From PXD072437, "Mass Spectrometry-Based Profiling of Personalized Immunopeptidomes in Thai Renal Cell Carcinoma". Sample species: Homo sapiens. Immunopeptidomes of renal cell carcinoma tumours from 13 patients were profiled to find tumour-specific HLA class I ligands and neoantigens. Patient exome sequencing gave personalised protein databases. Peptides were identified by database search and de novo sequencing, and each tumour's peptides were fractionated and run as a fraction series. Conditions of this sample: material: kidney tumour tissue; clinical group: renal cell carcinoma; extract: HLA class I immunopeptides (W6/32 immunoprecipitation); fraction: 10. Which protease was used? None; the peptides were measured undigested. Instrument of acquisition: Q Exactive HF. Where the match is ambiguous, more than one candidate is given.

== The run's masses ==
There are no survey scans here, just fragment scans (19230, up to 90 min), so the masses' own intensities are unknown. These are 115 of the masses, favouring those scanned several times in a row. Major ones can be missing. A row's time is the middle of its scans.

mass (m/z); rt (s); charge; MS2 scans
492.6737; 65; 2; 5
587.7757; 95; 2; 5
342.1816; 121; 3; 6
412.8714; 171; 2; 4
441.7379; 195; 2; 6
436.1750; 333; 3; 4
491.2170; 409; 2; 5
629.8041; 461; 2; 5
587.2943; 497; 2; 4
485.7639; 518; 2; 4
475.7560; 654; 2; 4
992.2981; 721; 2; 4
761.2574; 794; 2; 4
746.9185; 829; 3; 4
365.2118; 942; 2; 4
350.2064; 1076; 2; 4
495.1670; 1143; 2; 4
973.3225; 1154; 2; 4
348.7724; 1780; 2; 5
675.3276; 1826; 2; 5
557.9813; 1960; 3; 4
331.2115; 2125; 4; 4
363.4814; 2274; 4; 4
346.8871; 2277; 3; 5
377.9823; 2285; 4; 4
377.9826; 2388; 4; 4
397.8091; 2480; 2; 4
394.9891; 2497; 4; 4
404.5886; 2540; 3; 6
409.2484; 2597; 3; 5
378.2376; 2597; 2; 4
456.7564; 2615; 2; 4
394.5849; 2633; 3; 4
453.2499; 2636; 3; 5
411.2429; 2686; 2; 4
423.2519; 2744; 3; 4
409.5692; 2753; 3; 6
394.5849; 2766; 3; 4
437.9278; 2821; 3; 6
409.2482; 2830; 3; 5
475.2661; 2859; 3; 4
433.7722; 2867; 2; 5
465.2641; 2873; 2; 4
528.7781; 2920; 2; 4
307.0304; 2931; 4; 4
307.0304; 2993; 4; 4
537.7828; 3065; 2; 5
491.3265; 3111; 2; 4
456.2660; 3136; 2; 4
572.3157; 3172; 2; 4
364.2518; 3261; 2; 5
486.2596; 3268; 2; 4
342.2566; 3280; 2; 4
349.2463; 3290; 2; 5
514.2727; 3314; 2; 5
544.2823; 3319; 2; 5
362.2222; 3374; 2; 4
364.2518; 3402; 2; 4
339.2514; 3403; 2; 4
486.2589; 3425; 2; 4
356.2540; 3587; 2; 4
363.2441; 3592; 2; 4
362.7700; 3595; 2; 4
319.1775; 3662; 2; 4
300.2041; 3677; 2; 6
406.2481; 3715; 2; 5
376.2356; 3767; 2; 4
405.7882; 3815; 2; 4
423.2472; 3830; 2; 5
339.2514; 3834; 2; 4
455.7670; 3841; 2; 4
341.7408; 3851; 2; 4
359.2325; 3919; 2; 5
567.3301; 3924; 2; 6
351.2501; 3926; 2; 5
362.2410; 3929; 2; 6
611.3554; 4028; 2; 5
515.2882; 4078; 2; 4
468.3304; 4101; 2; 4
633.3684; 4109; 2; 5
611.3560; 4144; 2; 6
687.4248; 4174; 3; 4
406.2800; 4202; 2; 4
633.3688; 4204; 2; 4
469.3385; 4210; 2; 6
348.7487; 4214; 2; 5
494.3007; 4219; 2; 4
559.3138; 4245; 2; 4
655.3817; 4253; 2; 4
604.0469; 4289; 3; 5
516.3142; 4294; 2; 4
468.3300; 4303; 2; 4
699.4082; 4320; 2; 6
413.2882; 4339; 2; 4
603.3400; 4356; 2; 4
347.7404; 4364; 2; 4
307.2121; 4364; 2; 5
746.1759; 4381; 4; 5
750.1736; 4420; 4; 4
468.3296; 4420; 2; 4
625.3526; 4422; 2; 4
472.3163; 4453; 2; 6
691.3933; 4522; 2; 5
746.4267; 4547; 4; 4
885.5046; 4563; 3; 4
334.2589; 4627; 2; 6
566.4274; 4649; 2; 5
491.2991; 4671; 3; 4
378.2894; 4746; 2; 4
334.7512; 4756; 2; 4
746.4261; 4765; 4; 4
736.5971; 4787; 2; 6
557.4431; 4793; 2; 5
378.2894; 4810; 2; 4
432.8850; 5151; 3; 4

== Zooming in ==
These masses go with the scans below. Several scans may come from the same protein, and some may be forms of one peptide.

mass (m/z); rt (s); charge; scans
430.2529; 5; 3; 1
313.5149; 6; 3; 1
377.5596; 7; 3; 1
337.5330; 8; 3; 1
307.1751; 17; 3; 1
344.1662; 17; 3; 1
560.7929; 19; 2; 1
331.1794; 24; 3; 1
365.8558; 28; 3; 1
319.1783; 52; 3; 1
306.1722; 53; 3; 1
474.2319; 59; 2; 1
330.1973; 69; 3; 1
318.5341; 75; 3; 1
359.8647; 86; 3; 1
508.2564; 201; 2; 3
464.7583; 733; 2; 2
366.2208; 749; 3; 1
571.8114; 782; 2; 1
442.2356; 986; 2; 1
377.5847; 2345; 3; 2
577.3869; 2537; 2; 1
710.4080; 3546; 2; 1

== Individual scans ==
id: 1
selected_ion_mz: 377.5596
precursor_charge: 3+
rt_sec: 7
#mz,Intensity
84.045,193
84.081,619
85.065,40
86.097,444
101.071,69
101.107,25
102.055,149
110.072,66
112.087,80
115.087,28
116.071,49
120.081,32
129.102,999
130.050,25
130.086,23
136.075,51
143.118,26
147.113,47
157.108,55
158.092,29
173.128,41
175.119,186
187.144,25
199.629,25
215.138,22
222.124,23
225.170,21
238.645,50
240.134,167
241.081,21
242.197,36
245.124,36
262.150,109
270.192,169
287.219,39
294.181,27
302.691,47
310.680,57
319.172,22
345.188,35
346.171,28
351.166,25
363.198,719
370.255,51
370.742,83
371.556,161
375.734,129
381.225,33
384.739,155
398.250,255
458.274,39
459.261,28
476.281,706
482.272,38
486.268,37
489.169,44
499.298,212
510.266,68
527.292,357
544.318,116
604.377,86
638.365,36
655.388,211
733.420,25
ID: RLQEKLTSR, probability 99%
Protein: Unconventional myosin-If (MYO1F, O00160)
Ions assigned:
363.198 y3
476.281 y4
84.081 Imm-K-NH3
86.097 Imm-L/I
527.292 b4
398.250 b3
499.298 a4
655.388 b5
84.045 Imm-E-H2O
175.119 y1
270.192 b2
371.556 p-H2O 3+
384.739 b6 2+
102.055 Imm-E
375.734 b6-H2O 2+
262.150 y2
604.377 y5
112.087 Imm-R-NH3
101.071 Imm-Q
510.266 b4-NH3
157.108 y1-H2O
370.255 a3
238.645 y4 2+
302.691 y5 2+
458.274 y4-H2O
638.365 b5-NH3
242.197 a2
245.124 y2-NH3
345.188 y3-H2O
381.225 b3-NH3
158.092 y1-NH3
346.171 y3-NH3
294.181 y5-NH3 2+
733.420 y6
101.107 Imm-K
187.144 int LT-CO
199.629 b3 2+
215.138 int LT

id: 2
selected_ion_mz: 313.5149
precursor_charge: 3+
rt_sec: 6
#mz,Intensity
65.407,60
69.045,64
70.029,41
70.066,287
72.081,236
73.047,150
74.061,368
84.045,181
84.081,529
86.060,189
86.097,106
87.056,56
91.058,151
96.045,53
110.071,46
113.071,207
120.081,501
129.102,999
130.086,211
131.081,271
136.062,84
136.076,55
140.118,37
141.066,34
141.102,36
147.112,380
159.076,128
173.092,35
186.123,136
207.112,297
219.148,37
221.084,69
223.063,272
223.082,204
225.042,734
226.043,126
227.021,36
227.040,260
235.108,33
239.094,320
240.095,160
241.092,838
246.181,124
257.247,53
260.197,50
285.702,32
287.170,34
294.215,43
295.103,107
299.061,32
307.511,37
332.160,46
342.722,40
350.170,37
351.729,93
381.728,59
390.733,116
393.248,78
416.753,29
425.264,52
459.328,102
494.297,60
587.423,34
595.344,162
ID: GTGKTTFVK, probability 99%
Protein: GTP-binding nuclear protein Ran (RAN, P62826)
Ions assigned:
129.102 y1-H2O
84.081 Imm-K-NH3
120.081 Imm-F
147.112 y1
74.061 y1 2+
131.081 a2
72.081 Imm-V
130.086 y1-NH3
595.344 y5
159.076 b2
246.181 y2
390.733 y7 2+
393.248 y3
494.297 y4
381.728 y7-H2O 2+
332.160 int TTF-H2O
307.511 p-H2O 3+
350.170 int TTF
287.170 int TGK
141.066 b2-H2O

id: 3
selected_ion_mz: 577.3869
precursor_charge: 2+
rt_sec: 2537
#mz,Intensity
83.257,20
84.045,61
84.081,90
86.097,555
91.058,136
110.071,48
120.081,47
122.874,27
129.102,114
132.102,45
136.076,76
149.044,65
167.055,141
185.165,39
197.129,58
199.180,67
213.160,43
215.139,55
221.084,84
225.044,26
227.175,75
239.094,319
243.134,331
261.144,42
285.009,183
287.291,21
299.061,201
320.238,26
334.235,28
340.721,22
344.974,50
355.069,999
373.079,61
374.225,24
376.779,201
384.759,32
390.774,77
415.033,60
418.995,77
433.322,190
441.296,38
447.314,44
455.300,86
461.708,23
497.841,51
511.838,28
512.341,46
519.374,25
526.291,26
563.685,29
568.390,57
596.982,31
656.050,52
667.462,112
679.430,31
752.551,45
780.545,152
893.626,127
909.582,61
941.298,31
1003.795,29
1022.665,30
ID: GRLKLVLLEL, probability 98%
Protein: 26S proteasome non-ATPase regulatory subunit 8 (PSMD8, P48556)
Ions assigned:
86.097 Imm-L/I
243.134 y2-H2O
780.545 b7
893.626 b8
667.462 b6
84.081 Imm-K-NH3
455.300 b4
390.774 b7 2+
84.045 Imm-E-H2O
568.390 b5
752.551 a7
132.102 y1
447.314 b8 2+
261.144 y2
1022.665 b9
511.838 b9 2+
334.235 b6 2+
374.225 y3

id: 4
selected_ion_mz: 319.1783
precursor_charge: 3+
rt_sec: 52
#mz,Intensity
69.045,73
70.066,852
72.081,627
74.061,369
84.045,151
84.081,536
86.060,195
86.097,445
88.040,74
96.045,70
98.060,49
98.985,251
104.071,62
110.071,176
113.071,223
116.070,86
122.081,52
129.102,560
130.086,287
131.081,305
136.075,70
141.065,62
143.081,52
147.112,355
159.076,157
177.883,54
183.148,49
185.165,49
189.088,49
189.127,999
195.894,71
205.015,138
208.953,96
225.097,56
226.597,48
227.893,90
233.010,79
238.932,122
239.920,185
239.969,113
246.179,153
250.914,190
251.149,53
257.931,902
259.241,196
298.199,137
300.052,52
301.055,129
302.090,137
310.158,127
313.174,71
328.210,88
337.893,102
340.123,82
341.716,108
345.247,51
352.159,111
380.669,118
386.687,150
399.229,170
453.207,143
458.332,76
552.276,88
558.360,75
ID: GTDSHLVVK, probability 99%
Protein: Arf-GAP with Rho-GAP domain, ANK repeat and PH domain-containing protein 1 (ARAP1, Q96P48)
Ions assigned:
72.081 Imm-V
129.102 y1-H2O
84.081 Imm-K-NH3
86.097 Imm-L/I
74.061 y1 2+
147.112 y1
131.081 a2
130.086 y1-NH3
110.071 Imm-H
399.229 y7 2+
159.076 b2
246.179 y2
453.207 int DSHL
298.199 y5 2+
341.716 y6 2+
340.123 int DSH
458.332 y4
88.040 Imm-D
313.174 p-H2O 3+
141.065 b2-H2O
345.247 y3

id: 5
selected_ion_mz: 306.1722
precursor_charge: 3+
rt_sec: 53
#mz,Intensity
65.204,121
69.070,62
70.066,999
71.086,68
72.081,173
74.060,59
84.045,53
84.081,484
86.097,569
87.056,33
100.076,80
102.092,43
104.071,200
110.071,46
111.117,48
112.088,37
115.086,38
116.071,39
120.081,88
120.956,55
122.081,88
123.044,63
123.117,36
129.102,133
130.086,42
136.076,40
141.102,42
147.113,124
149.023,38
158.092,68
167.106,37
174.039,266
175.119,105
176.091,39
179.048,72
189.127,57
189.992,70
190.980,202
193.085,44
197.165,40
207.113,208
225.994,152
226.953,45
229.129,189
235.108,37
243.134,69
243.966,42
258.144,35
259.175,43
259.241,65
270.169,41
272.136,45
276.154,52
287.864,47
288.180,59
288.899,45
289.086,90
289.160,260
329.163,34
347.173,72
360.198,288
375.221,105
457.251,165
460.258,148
ID: KSMIPAGGR, probability 98%
Protein: Pleckstrin homology-like domain family B member 1 (PHLDB1, Q86UU1)
Ions assigned:
70.066 Imm-P
86.097 Imm-L/I
84.081 Imm-K-NH3
360.198 y4
289.160 y3
229.129 y5 2+
457.251 y5
460.258 b4
175.119 y1
347.173 b3
158.092 y1-NH3
272.136 y3-NH3
112.088 Imm-R-NH3
329.163 b3-H2O

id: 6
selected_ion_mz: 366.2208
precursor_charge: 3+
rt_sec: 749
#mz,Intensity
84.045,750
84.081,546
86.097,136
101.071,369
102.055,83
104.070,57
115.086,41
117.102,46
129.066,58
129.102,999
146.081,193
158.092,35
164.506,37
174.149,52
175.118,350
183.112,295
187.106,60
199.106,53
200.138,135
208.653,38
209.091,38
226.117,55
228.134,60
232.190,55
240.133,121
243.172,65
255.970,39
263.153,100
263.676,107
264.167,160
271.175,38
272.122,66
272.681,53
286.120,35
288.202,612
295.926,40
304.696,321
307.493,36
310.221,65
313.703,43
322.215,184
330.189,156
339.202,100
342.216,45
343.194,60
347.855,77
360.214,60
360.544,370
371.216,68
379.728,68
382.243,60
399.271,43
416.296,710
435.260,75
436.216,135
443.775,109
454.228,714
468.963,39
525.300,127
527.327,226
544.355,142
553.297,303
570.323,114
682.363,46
ID: (-17.03)-QVKDVQKLR, probability 99%
Protein: Ribosome biogenesis protein BRX1 homolog (BRIX1, Q8TDN6)
Ions assigned:
84.045 a1
454.228 b4
416.296 y3
288.202 y2
84.081 Imm-K-NH3
360.544 p-NH3 3+
101.071 Imm-Q
175.118 y1
553.297 b5
183.112 a2
527.327 y4-NH3
322.215 y5 2+
264.167 y4-NH3 2+
544.355 y4
86.097 Imm-L/I
436.216 b4-H2O
200.138 y3-NH3 2+
525.300 a5
443.775 y7 2+
339.202 b3
435.260 y7-NH3 2+
379.728 y6 2+
371.216 y6-NH3 2+
360.214 p-H2O 3+
228.134 int VQ
343.194 int VKD
272.681 y4 2+
313.703 y5-NH3 2+
399.271 y3-NH3
271.175 y2-NH3
208.653 y3 2+
158.092 y1-NH3

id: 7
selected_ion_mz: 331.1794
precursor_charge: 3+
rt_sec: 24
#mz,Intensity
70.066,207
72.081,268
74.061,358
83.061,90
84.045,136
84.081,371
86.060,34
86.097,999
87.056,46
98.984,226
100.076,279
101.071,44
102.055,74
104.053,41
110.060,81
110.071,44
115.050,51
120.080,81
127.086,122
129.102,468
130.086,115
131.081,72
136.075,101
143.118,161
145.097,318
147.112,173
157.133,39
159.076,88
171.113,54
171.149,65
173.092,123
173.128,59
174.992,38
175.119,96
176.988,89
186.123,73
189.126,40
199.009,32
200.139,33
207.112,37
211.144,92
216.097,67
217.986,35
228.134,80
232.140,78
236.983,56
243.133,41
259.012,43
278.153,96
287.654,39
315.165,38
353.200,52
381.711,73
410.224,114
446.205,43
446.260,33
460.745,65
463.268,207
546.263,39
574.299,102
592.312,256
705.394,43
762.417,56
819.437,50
ID: ATGGLEGKMK, probability 99%
Protein: Neuroblast differentiation-associated protein AHNAK (AHNAK, Q09666)
Ions assigned:
86.097 Imm-L/I
129.102 y1-H2O
84.081 Imm-K-NH3
74.061 y1 2+
145.097 a2
592.312 y5
463.268 y4
147.112 y1
143.118 int GL-CO
84.045 Imm-E-H2O
173.092 b2
130.086 y1-NH3
410.224 y8 2+
574.299 y5-H2O
278.153 y2
159.076 int TG
228.134 int GGL
232.140 y4 2+
102.055 Imm-E
186.123 int GK
381.711 y7 2+
131.081 int TG-CO
216.097 int TGG
460.745 y9 2+
762.417 y7
171.113 int GL
353.200 y6 2+
115.050 int GG
819.437 y8
87.056 int GG-CO
446.205 int EGKM
705.394 y6
243.133 int LE
104.053 Imm-M
287.654 y5-H2O 2+
315.165 int EGK

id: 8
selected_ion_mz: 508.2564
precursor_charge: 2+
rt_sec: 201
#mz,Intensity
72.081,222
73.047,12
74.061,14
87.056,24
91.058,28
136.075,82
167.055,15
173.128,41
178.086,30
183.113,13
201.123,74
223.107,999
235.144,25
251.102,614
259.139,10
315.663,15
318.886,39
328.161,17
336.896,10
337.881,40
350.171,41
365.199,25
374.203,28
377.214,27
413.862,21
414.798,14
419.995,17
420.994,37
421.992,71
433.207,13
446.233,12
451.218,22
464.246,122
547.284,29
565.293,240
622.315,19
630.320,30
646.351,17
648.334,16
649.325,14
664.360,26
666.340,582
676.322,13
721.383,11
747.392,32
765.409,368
ID: SYVTTSTRT, probability 99%
Protein: Vimentin (VIM, P08670)
Ions assigned:
223.107 a2
251.102 b2
666.340 y6
765.409 y7
565.293 y5
72.081 Imm-V
464.246 y4
136.075 Imm-Y
201.123 int VT
350.171 b3
173.128 int VT-CO
747.392 y7-H2O
547.284 y5-H2O
374.203 y7-H2O 2+
377.214 y3
451.218 b4
648.334 y6-H2O
74.061 Imm-T
183.113 int VT-H2O
433.207 b4-H2O
446.233 y4-H2O
259.139 y2-NH3

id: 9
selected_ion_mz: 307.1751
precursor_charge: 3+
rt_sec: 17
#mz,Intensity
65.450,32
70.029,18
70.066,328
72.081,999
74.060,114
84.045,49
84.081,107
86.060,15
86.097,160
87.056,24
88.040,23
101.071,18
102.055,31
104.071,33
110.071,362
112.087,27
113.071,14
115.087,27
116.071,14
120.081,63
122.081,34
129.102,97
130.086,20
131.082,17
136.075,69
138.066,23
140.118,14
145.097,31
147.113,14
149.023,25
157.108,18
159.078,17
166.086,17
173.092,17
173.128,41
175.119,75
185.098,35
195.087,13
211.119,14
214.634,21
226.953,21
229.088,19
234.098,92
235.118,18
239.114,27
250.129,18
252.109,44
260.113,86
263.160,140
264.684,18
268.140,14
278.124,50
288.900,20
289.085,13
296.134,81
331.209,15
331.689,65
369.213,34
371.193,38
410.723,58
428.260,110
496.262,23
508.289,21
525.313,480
ID: VGTHPPVGR, probability 99%
Protein: Cortactin-binding protein 2 (CTTNBP2, Q8WZ74)
Ions assigned:
72.081 Imm-V
525.313 y5
110.071 Imm-H
70.066 Imm-P
263.160 y5 2+
74.060 Imm-T
428.260 y4
129.102 a2
296.134 int GTH
175.119 y1
331.689 y6 2+
410.723 y8 2+
278.124 int GTH-H2O
112.087 Imm-R-NH3
239.114 int TH
508.289 y5-NH3
214.634 y4 2+
157.108 y1-H2O
235.118 int HP
159.078 int GT
131.082 int GT-CO
331.209 y3
211.119 int TH-CO

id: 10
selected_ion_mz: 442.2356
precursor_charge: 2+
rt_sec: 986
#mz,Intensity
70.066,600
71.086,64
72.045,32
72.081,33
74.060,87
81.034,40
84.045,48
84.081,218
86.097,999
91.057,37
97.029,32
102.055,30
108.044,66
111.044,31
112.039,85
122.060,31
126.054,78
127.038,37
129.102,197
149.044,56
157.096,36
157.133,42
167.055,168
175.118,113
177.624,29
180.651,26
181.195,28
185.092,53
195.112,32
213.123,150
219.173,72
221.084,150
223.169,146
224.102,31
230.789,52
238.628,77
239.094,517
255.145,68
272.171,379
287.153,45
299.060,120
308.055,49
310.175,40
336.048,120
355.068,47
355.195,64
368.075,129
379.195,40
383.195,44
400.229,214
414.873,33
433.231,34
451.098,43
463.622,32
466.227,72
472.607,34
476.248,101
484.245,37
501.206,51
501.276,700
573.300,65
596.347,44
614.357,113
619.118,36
ID: (-17.03)-QSALTQPR, probability 65%
Protein: Immunoglobulin lambda variable 2-11 (IGLV2-11, P01706), if the peptide is right
Ions assigned:
86.097 Imm-L/I
501.276 y4
70.066 Imm-P
272.171 y2
400.229 y3
614.357 y5
175.118 y1
74.060 Imm-T
112.039 b1
466.227 b5-H2O
255.145 y2-NH3
355.195 a4
84.045 a1
383.195 b4
596.347 y5-H2O
484.245 b5
433.231 p-H2O 2+

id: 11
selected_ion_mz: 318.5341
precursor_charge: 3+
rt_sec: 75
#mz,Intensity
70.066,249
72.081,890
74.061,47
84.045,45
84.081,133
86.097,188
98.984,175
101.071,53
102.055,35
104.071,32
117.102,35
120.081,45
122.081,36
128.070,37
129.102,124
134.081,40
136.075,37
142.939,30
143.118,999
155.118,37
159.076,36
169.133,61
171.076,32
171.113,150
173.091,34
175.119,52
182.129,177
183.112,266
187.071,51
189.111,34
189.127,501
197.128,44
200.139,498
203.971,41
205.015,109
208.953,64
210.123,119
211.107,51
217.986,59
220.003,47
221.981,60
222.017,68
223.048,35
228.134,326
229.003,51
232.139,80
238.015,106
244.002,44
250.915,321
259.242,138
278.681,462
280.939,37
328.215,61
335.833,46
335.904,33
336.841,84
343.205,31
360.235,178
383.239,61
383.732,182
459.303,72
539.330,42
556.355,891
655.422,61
ID: AVQVPVKGR, probability 99%
Protein: Protein PRRC2B (PRRC2B, Q5JSZ5)
Ions assigned:
143.118 a2
556.355 y5
72.081 Imm-V
200.139 int VQ-CO
278.681 y5 2+
228.134 int VQ
70.066 Imm-P
383.732 y7-NH3 2+
360.235 y3
171.113 b2
84.081 Imm-K-NH3
232.139 y2
459.303 y4
169.133 int VP-CO
655.422 y6
328.215 y6 2+
101.071 Imm-Q
175.119 y1
84.045 Imm-Q-NH3
197.128 int VP
539.330 y5-NH3
343.205 y3-NH3

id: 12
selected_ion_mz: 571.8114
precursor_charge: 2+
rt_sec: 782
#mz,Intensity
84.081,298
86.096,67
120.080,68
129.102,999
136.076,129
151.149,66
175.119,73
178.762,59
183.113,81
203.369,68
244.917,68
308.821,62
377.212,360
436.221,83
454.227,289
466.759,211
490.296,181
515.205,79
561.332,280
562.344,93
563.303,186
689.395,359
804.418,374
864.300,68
ID: (-17.03)-QVKDQAITTR, probability 99%
Protein: Macrophage-expressed gene 1 protein (MPEG1, Q2M385)
Ions assigned:
804.418 y7
377.212 y3
689.395 y6
84.081 Imm-K-NH3
454.227 b4
561.332 y5
466.759 y8 2+
490.296 y4
436.221 b4-H2O
183.113 a2
175.119 y1
86.096 Imm-L/I

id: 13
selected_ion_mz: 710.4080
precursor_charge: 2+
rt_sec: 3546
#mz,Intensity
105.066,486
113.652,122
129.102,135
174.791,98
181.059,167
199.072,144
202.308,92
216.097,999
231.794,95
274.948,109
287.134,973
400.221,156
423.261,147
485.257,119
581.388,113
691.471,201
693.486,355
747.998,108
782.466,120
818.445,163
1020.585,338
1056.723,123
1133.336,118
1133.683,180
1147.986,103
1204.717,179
ID: SQALIEELLLYK, probability 90%
Protein: Regulation of nuclear pre-mRNA domain-containing protein 2 (RPRD2, Q5VT52)
Ions assigned:
216.097 b2
287.134 b3
1020.585 y8
1133.683 y9
1204.717 y10
400.221 b4
423.261 y3
199.072 b2-NH3
129.102 y1-H2O
485.257 int LIEE

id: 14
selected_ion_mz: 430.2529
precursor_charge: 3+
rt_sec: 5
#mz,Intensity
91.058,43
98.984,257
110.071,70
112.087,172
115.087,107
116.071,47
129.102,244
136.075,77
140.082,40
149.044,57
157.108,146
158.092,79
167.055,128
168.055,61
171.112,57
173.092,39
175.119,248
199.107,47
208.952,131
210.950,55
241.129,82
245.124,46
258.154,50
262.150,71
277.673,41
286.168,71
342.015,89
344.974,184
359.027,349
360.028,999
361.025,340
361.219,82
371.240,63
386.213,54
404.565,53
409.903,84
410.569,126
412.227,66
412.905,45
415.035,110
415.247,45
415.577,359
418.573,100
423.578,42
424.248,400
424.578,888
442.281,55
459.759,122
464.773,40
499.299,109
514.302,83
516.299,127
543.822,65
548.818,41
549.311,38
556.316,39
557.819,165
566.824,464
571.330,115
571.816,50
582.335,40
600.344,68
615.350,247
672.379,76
ID: RTIAGTTRAVSR, probability 99%
Protein: Apolipoprotein L3 (APOL3, O95236)
Ions assigned:
424.578 p-NH3 3+
566.824 y11 2+
175.119 y1
112.087 Imm-R-NH3
557.819 b11 2+
157.108 y1-H2O
516.299 y10 2+
459.759 y9 2+
571.330 y5-NH3
499.299 b5
514.302 b10 2+
241.129 b2-NH3
361.219 y3
158.092 y1-NH3
672.379 y6-NH3
286.168 y5-NH3 2+
262.150 y2
600.344 b6
371.240 b3
171.112 int AV
442.281 b4
258.154 b2
245.124 y2-NH3
548.818 b11-H2O 2+
582.335 b6-H2O
464.773 b9 2+
549.311 b11-NH3 2+

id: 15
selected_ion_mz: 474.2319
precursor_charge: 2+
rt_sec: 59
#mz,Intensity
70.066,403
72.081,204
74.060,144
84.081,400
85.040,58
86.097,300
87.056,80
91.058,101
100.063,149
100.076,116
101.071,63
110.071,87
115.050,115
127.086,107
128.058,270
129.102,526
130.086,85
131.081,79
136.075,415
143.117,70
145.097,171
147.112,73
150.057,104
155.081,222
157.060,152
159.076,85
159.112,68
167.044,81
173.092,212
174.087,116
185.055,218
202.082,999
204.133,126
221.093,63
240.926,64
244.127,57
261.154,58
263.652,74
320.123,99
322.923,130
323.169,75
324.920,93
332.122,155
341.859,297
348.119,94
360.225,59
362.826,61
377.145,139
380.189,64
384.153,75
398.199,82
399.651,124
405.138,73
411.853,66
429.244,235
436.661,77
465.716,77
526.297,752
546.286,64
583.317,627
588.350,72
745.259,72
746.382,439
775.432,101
ID: SNYGPPQGK, probability 95%
Protein: Interleukin enhancer-binding factor 3 (ILF3, Q12906)
Ions assigned:
202.082 b2
526.297 y5
583.317 y6
129.102 y1-H2O
746.382 y7
136.075 Imm-Y
70.066 Imm-P
84.081 Imm-K-NH3
429.244 y4
155.081 int GP
185.055 b2-NH3
204.133 y2
174.087 a2
127.086 int GP-CO
348.119 b3-NH3
130.086 y1-NH3
87.056 Imm-N
465.716 p-NH3 2+
323.169 int PPQ
263.652 y5 2+
147.112 y1
405.138 b4-NH3
380.189 int GPPQ
101.071 Imm-Q
221.093 int YG

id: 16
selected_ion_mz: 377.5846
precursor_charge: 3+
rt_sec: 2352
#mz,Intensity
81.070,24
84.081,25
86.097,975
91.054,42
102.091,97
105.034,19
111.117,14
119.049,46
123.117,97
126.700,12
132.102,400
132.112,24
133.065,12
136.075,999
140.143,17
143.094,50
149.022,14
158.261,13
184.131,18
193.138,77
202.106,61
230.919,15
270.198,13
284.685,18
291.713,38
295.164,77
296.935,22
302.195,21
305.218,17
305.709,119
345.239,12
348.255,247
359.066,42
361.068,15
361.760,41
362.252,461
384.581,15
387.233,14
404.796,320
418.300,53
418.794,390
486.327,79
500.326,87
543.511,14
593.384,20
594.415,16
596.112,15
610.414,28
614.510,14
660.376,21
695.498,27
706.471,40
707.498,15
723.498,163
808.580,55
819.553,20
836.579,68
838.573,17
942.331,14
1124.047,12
ID: RRLLALIYL, probability 98%
Protein: Golgi phosphoprotein 3 (GOLPH3, Q9H4A6)
Ions assigned:
136.075 Imm-Y
86.097 Imm-L/I
362.252 b6 2+
132.102 y1
418.794 b7 2+
723.498 b6
305.709 b5 2+
500.326 b8 2+
295.164 y2
836.579 b7
706.471 b6-NH3
610.414 b5
695.498 a6
819.553 b7-NH3
593.384 b5-NH3

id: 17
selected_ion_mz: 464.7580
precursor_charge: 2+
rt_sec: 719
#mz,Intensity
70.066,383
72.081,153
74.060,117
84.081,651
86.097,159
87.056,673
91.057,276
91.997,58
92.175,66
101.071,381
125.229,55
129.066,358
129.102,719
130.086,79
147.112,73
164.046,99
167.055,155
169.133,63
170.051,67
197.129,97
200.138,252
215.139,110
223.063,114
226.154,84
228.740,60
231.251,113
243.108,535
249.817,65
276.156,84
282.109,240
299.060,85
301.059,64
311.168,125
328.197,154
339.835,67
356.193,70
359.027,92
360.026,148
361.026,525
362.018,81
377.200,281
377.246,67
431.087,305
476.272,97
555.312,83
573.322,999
ID: GANIPVTEK, probability 99%
Protein: E3 ubiquitin-protein ligase HECW2 (HECW2, Q9P2P5)
Ions assigned:
573.322 y5
129.102 y1-H2O
87.056 Imm-N
84.081 Imm-K-NH3
243.108 b3
70.066 Imm-P
101.071 a2
129.066 b2
377.200 y3
86.097 Imm-L/I
328.197 a4
72.081 Imm-V
74.060 Imm-T
476.272 y4
276.156 y2
555.312 y5-H2O
130.086 y1-NH3
147.112 y1
356.193 b4

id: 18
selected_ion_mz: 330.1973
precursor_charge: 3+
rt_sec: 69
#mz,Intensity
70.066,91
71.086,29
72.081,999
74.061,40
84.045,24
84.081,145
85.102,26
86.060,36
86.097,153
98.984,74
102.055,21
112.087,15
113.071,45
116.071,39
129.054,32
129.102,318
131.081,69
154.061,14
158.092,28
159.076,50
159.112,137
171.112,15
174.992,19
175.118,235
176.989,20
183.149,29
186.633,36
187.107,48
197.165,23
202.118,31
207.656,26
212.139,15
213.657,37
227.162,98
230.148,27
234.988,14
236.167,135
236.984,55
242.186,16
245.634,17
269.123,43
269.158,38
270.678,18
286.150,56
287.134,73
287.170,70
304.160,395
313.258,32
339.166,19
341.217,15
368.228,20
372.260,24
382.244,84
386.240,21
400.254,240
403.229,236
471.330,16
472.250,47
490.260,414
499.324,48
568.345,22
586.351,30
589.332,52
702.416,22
ID: GTKIVSVER, probability 99%
Protein: Caveolae-associated protein 2 (CAVIN2, O95810)
Ions assigned:
72.081 Imm-V
490.260 y4
304.160 y2
400.254 b4
403.229 y3
175.118 y1
86.097 Imm-L/I
84.081 Imm-K-NH3
159.112 int VS-CO
382.244 b4-H2O
287.134 y2-NH3
287.170 b3
131.081 a2
286.150 y2-H2O
589.332 y5
159.076 b2
499.324 b5
187.107 int VS
472.250 y4-H2O
74.061 Imm-T
269.158 b3-H2O
202.118 y3 2+
586.351 b6
158.092 y1-NH3
230.148 int TK
84.045 Imm-E-H2O
372.260 a4
568.345 b6-H2O
702.416 y6
102.055 Imm-E
245.634 y4 2+
242.186 int KI
471.330 a5
112.087 Imm-R-NH3
212.139 int TK-H2O

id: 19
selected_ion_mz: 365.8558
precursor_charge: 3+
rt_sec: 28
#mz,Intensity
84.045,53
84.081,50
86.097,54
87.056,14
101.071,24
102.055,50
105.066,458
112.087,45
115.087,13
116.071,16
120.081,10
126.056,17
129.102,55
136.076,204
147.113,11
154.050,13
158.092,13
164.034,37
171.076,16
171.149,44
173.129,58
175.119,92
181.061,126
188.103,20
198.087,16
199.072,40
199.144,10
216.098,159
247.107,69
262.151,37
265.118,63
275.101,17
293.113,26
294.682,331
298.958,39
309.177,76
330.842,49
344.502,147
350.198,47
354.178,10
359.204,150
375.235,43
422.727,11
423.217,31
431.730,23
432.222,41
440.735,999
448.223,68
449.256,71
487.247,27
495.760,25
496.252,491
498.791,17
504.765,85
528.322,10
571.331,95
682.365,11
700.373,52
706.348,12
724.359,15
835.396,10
ID: SQYEGRISR, probability 99%
Protein: Nucleoprotein TPR (TPR, P12270)
Ions assigned:
440.735 y7 2+
496.252 y8-NH3 2+
294.682 y5 2+
136.076 Imm-Y
216.098 b2
359.204 y6 2+
571.331 y5-NH3
175.119 y1
504.765 y8 2+
265.118 int YE-CO
86.097 Imm-L/I
84.045 Imm-E-H2O
700.373 y6-NH3
102.055 Imm-E
350.198 y6-H2O 2+
112.087 Imm-R-NH3
375.235 y3
432.222 y7-NH3 2+
199.072 b2-NH3
262.151 y2
293.113 int YE
495.760 y8-H2O 2+
101.071 Imm-Q
431.730 y7-H2O 2+
188.103 a2
275.101 int YE-H2O
198.087 b2-H2O
158.092 y1-NH3

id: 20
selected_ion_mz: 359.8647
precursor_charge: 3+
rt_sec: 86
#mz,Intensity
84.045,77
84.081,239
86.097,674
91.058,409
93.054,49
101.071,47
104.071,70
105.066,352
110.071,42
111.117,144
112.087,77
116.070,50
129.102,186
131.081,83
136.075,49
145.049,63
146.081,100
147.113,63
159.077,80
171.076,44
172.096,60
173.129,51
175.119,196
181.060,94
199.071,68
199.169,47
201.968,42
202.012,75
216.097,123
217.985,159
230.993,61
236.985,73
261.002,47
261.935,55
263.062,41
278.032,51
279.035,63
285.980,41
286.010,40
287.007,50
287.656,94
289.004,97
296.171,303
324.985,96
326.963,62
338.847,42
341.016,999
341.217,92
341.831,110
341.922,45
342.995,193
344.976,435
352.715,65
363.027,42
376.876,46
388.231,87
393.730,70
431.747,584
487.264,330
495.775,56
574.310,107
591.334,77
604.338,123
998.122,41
ID: SQSALPYRR, probability 95%
Protein: Small ribosomal subunit protein uS15 (RPS13, P62277)
Ions assigned:
86.097 Imm-L/I
431.747 y7 2+
487.264 y8-NH3 2+
296.171 y4 2+
175.119 y1
216.097 b2
574.310 y4-NH3
287.656 y4-NH3 2+
388.231 y6 2+
591.334 y4
112.087 Imm-R-NH3
84.045 Imm-Q-NH3
199.071 b2-NH3
352.715 y5 2+
495.775 y8 2+
136.075 Imm-Y
101.071 Imm-Q

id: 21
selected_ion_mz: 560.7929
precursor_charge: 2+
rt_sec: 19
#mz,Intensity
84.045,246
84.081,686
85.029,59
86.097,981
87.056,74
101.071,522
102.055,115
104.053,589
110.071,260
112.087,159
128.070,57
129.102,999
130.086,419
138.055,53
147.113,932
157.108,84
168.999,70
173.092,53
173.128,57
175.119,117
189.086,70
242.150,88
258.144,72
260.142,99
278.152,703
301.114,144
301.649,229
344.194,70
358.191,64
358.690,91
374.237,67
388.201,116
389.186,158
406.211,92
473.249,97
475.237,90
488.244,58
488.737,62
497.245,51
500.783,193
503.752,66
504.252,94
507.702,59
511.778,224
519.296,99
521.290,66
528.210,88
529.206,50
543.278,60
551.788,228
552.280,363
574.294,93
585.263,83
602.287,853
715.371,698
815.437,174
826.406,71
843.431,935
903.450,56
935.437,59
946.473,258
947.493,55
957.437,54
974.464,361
ID: RTSQEIQMK, probability 50% or RTSQELQMK, probability 50%
Protein: Phosphatidylinositol 3-kinase regulatory subunit gamma (PIK3R3, Q92569) (or a close relative)
Ions assigned, taking the likeliest candidate:
129.102 y1-H2O
86.097 Imm-L/I
843.431 b7
147.113 y1
602.287 b5
278.152 y2
715.371 b6
84.081 Imm-K-NH3
104.053 Imm-M
101.071 Imm-Q
130.086 y1-NH3
552.280 p-NH3 2+
974.464 b8
946.473 y8-H2O
84.045 Imm-E-H2O
301.649 b5 2+
551.788 p-H2O 2+
815.437 a7
112.087 Imm-R-NH3
389.186 y3-NH3
388.201 y3-H2O
102.055 Imm-E
260.142 y2-H2O
519.296 y4
473.249 b4
574.294 a5
406.211 y3
242.150 int IQ
585.263 b5-NH3
826.406 b7-NH3
189.086 int TS
358.191 b6 2+
957.437 b8-NH3

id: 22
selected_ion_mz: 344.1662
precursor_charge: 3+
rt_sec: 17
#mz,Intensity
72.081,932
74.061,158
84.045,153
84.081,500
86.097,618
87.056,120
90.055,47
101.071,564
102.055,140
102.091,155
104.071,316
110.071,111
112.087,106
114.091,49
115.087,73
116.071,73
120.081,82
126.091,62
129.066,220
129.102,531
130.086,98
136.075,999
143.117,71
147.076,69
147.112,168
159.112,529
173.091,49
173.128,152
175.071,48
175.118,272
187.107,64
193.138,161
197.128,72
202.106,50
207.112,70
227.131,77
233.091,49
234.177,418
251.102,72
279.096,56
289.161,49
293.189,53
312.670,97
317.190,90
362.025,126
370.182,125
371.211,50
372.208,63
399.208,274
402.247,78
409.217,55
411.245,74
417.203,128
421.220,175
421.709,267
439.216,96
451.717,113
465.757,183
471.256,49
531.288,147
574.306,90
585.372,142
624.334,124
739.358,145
ID: GAYDGKYEK, probability 98%
Protein: WD repeat-containing protein 5B (WDR5B, Q86VZ2)
Ions assigned:
136.075 Imm-Y
101.071 a2
129.102 y1-H2O
84.081 Imm-K-NH3
129.066 b2
147.112 y1
74.061 y1 2+
84.045 Imm-E-H2O
739.358 y6
102.055 Imm-E
370.182 y6 2+
624.334 y5
451.717 y7 2+
130.086 y1-NH3
312.670 y5 2+
439.216 y3

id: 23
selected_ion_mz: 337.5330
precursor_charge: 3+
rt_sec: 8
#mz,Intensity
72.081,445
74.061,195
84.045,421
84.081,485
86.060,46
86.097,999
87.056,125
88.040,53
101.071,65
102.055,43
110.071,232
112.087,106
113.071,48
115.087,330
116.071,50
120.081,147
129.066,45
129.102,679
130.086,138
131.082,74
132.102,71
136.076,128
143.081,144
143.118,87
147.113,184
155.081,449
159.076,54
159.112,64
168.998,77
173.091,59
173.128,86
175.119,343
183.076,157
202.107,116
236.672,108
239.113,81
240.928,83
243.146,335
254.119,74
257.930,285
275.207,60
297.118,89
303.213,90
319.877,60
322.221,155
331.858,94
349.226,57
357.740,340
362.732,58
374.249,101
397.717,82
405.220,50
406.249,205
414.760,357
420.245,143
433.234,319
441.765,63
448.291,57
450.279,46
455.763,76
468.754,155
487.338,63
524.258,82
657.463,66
ID: (-17.03)-QANARLAKR, probability 99%
Protein: Cytoplasmic dynein 1 heavy chain 1 (DYNC1H1, Q14204)
Ions assigned:
86.097 Imm-L/I
84.081 Imm-K-NH3
155.081 a2
84.045 a1
414.760 y7 2+
175.119 y1
357.740 y6 2+
406.249 y7-NH3 2+
183.076 b2
322.221 y5 2+
87.056 Imm-N
112.087 Imm-R-NH3
374.249 y3
331.858 p-NH3 3+
303.213 y2
297.118 b3
524.258 b5
254.119 b5-NH3 2+
101.071 Imm-Q
441.765 y8-NH3 2+
487.338 y4
349.226 y6-NH3 2+
450.279 y8 2+

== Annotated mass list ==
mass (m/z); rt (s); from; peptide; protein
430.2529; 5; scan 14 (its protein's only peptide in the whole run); RTIAGTTRAVSR; APOL3 (rests on one peptide)
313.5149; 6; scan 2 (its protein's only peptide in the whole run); GTGKTTFVK; RAN (rests on one peptide)
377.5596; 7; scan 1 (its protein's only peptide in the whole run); RLQEKLTSR; MYO1F (rests on one peptide)
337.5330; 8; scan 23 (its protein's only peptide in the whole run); (-17.03)-QANARLAKR; DYNC1H1 (rests on one peptide)
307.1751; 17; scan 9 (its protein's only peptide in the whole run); VGTHPPVGR; CTTNBP2 (rests on one peptide)
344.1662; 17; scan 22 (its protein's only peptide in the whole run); GAYDGKYEK; WDR5B (rests on one peptide)
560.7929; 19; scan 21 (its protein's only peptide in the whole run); RTSQEIQMK (I or L uncertain); PIK3R3 (or a close relative) (rests on one peptide)
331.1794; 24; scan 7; ATGGLEGKMK; AHNAK
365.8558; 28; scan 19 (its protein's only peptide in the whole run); SQYEGRISR; TPR (rests on one peptide)
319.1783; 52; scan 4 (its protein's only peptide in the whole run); GTDSHLVVK; ARAP1 (rests on one peptide)
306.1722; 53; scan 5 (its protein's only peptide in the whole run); KSMIPAGGR; PHLDB1 (rests on one peptide)
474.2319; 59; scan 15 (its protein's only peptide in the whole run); SNYGPPQGK; ILF3 (rests on one peptide)
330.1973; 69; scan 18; GTKIVSVER; CAVIN2
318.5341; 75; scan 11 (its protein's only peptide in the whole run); AVQVPVKGR; PRRC2B (rests on one peptide)
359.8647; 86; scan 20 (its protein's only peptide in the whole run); SQSALPYRR; RPS13 (rests on one peptide)
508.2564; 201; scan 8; SYVTTSTRT; VIM
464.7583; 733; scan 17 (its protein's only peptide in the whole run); GANIPVTEK; HECW2 (rests on one peptide)
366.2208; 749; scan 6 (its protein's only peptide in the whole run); (-17.03)-QVKDVQKLR; BRIX1 (rests on one peptide)
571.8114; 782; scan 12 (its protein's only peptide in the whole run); (-17.03)-QVKDQAITTR; MPEG1 (rests on one peptide)
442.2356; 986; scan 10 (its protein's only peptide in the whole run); (-17.03)-QSALTQPR (uncertain); IGLV2-11, if the peptide is right (rests on one peptide)
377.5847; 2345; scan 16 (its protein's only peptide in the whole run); RRLLALIYL; GOLPH3 (rests on one peptide)
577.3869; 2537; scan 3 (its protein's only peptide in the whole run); GRLKLVLLEL; PSMD8 (rests on one peptide)
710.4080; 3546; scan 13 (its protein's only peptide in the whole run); SQALIEELLLYK; RPRD2 (rests on one peptide)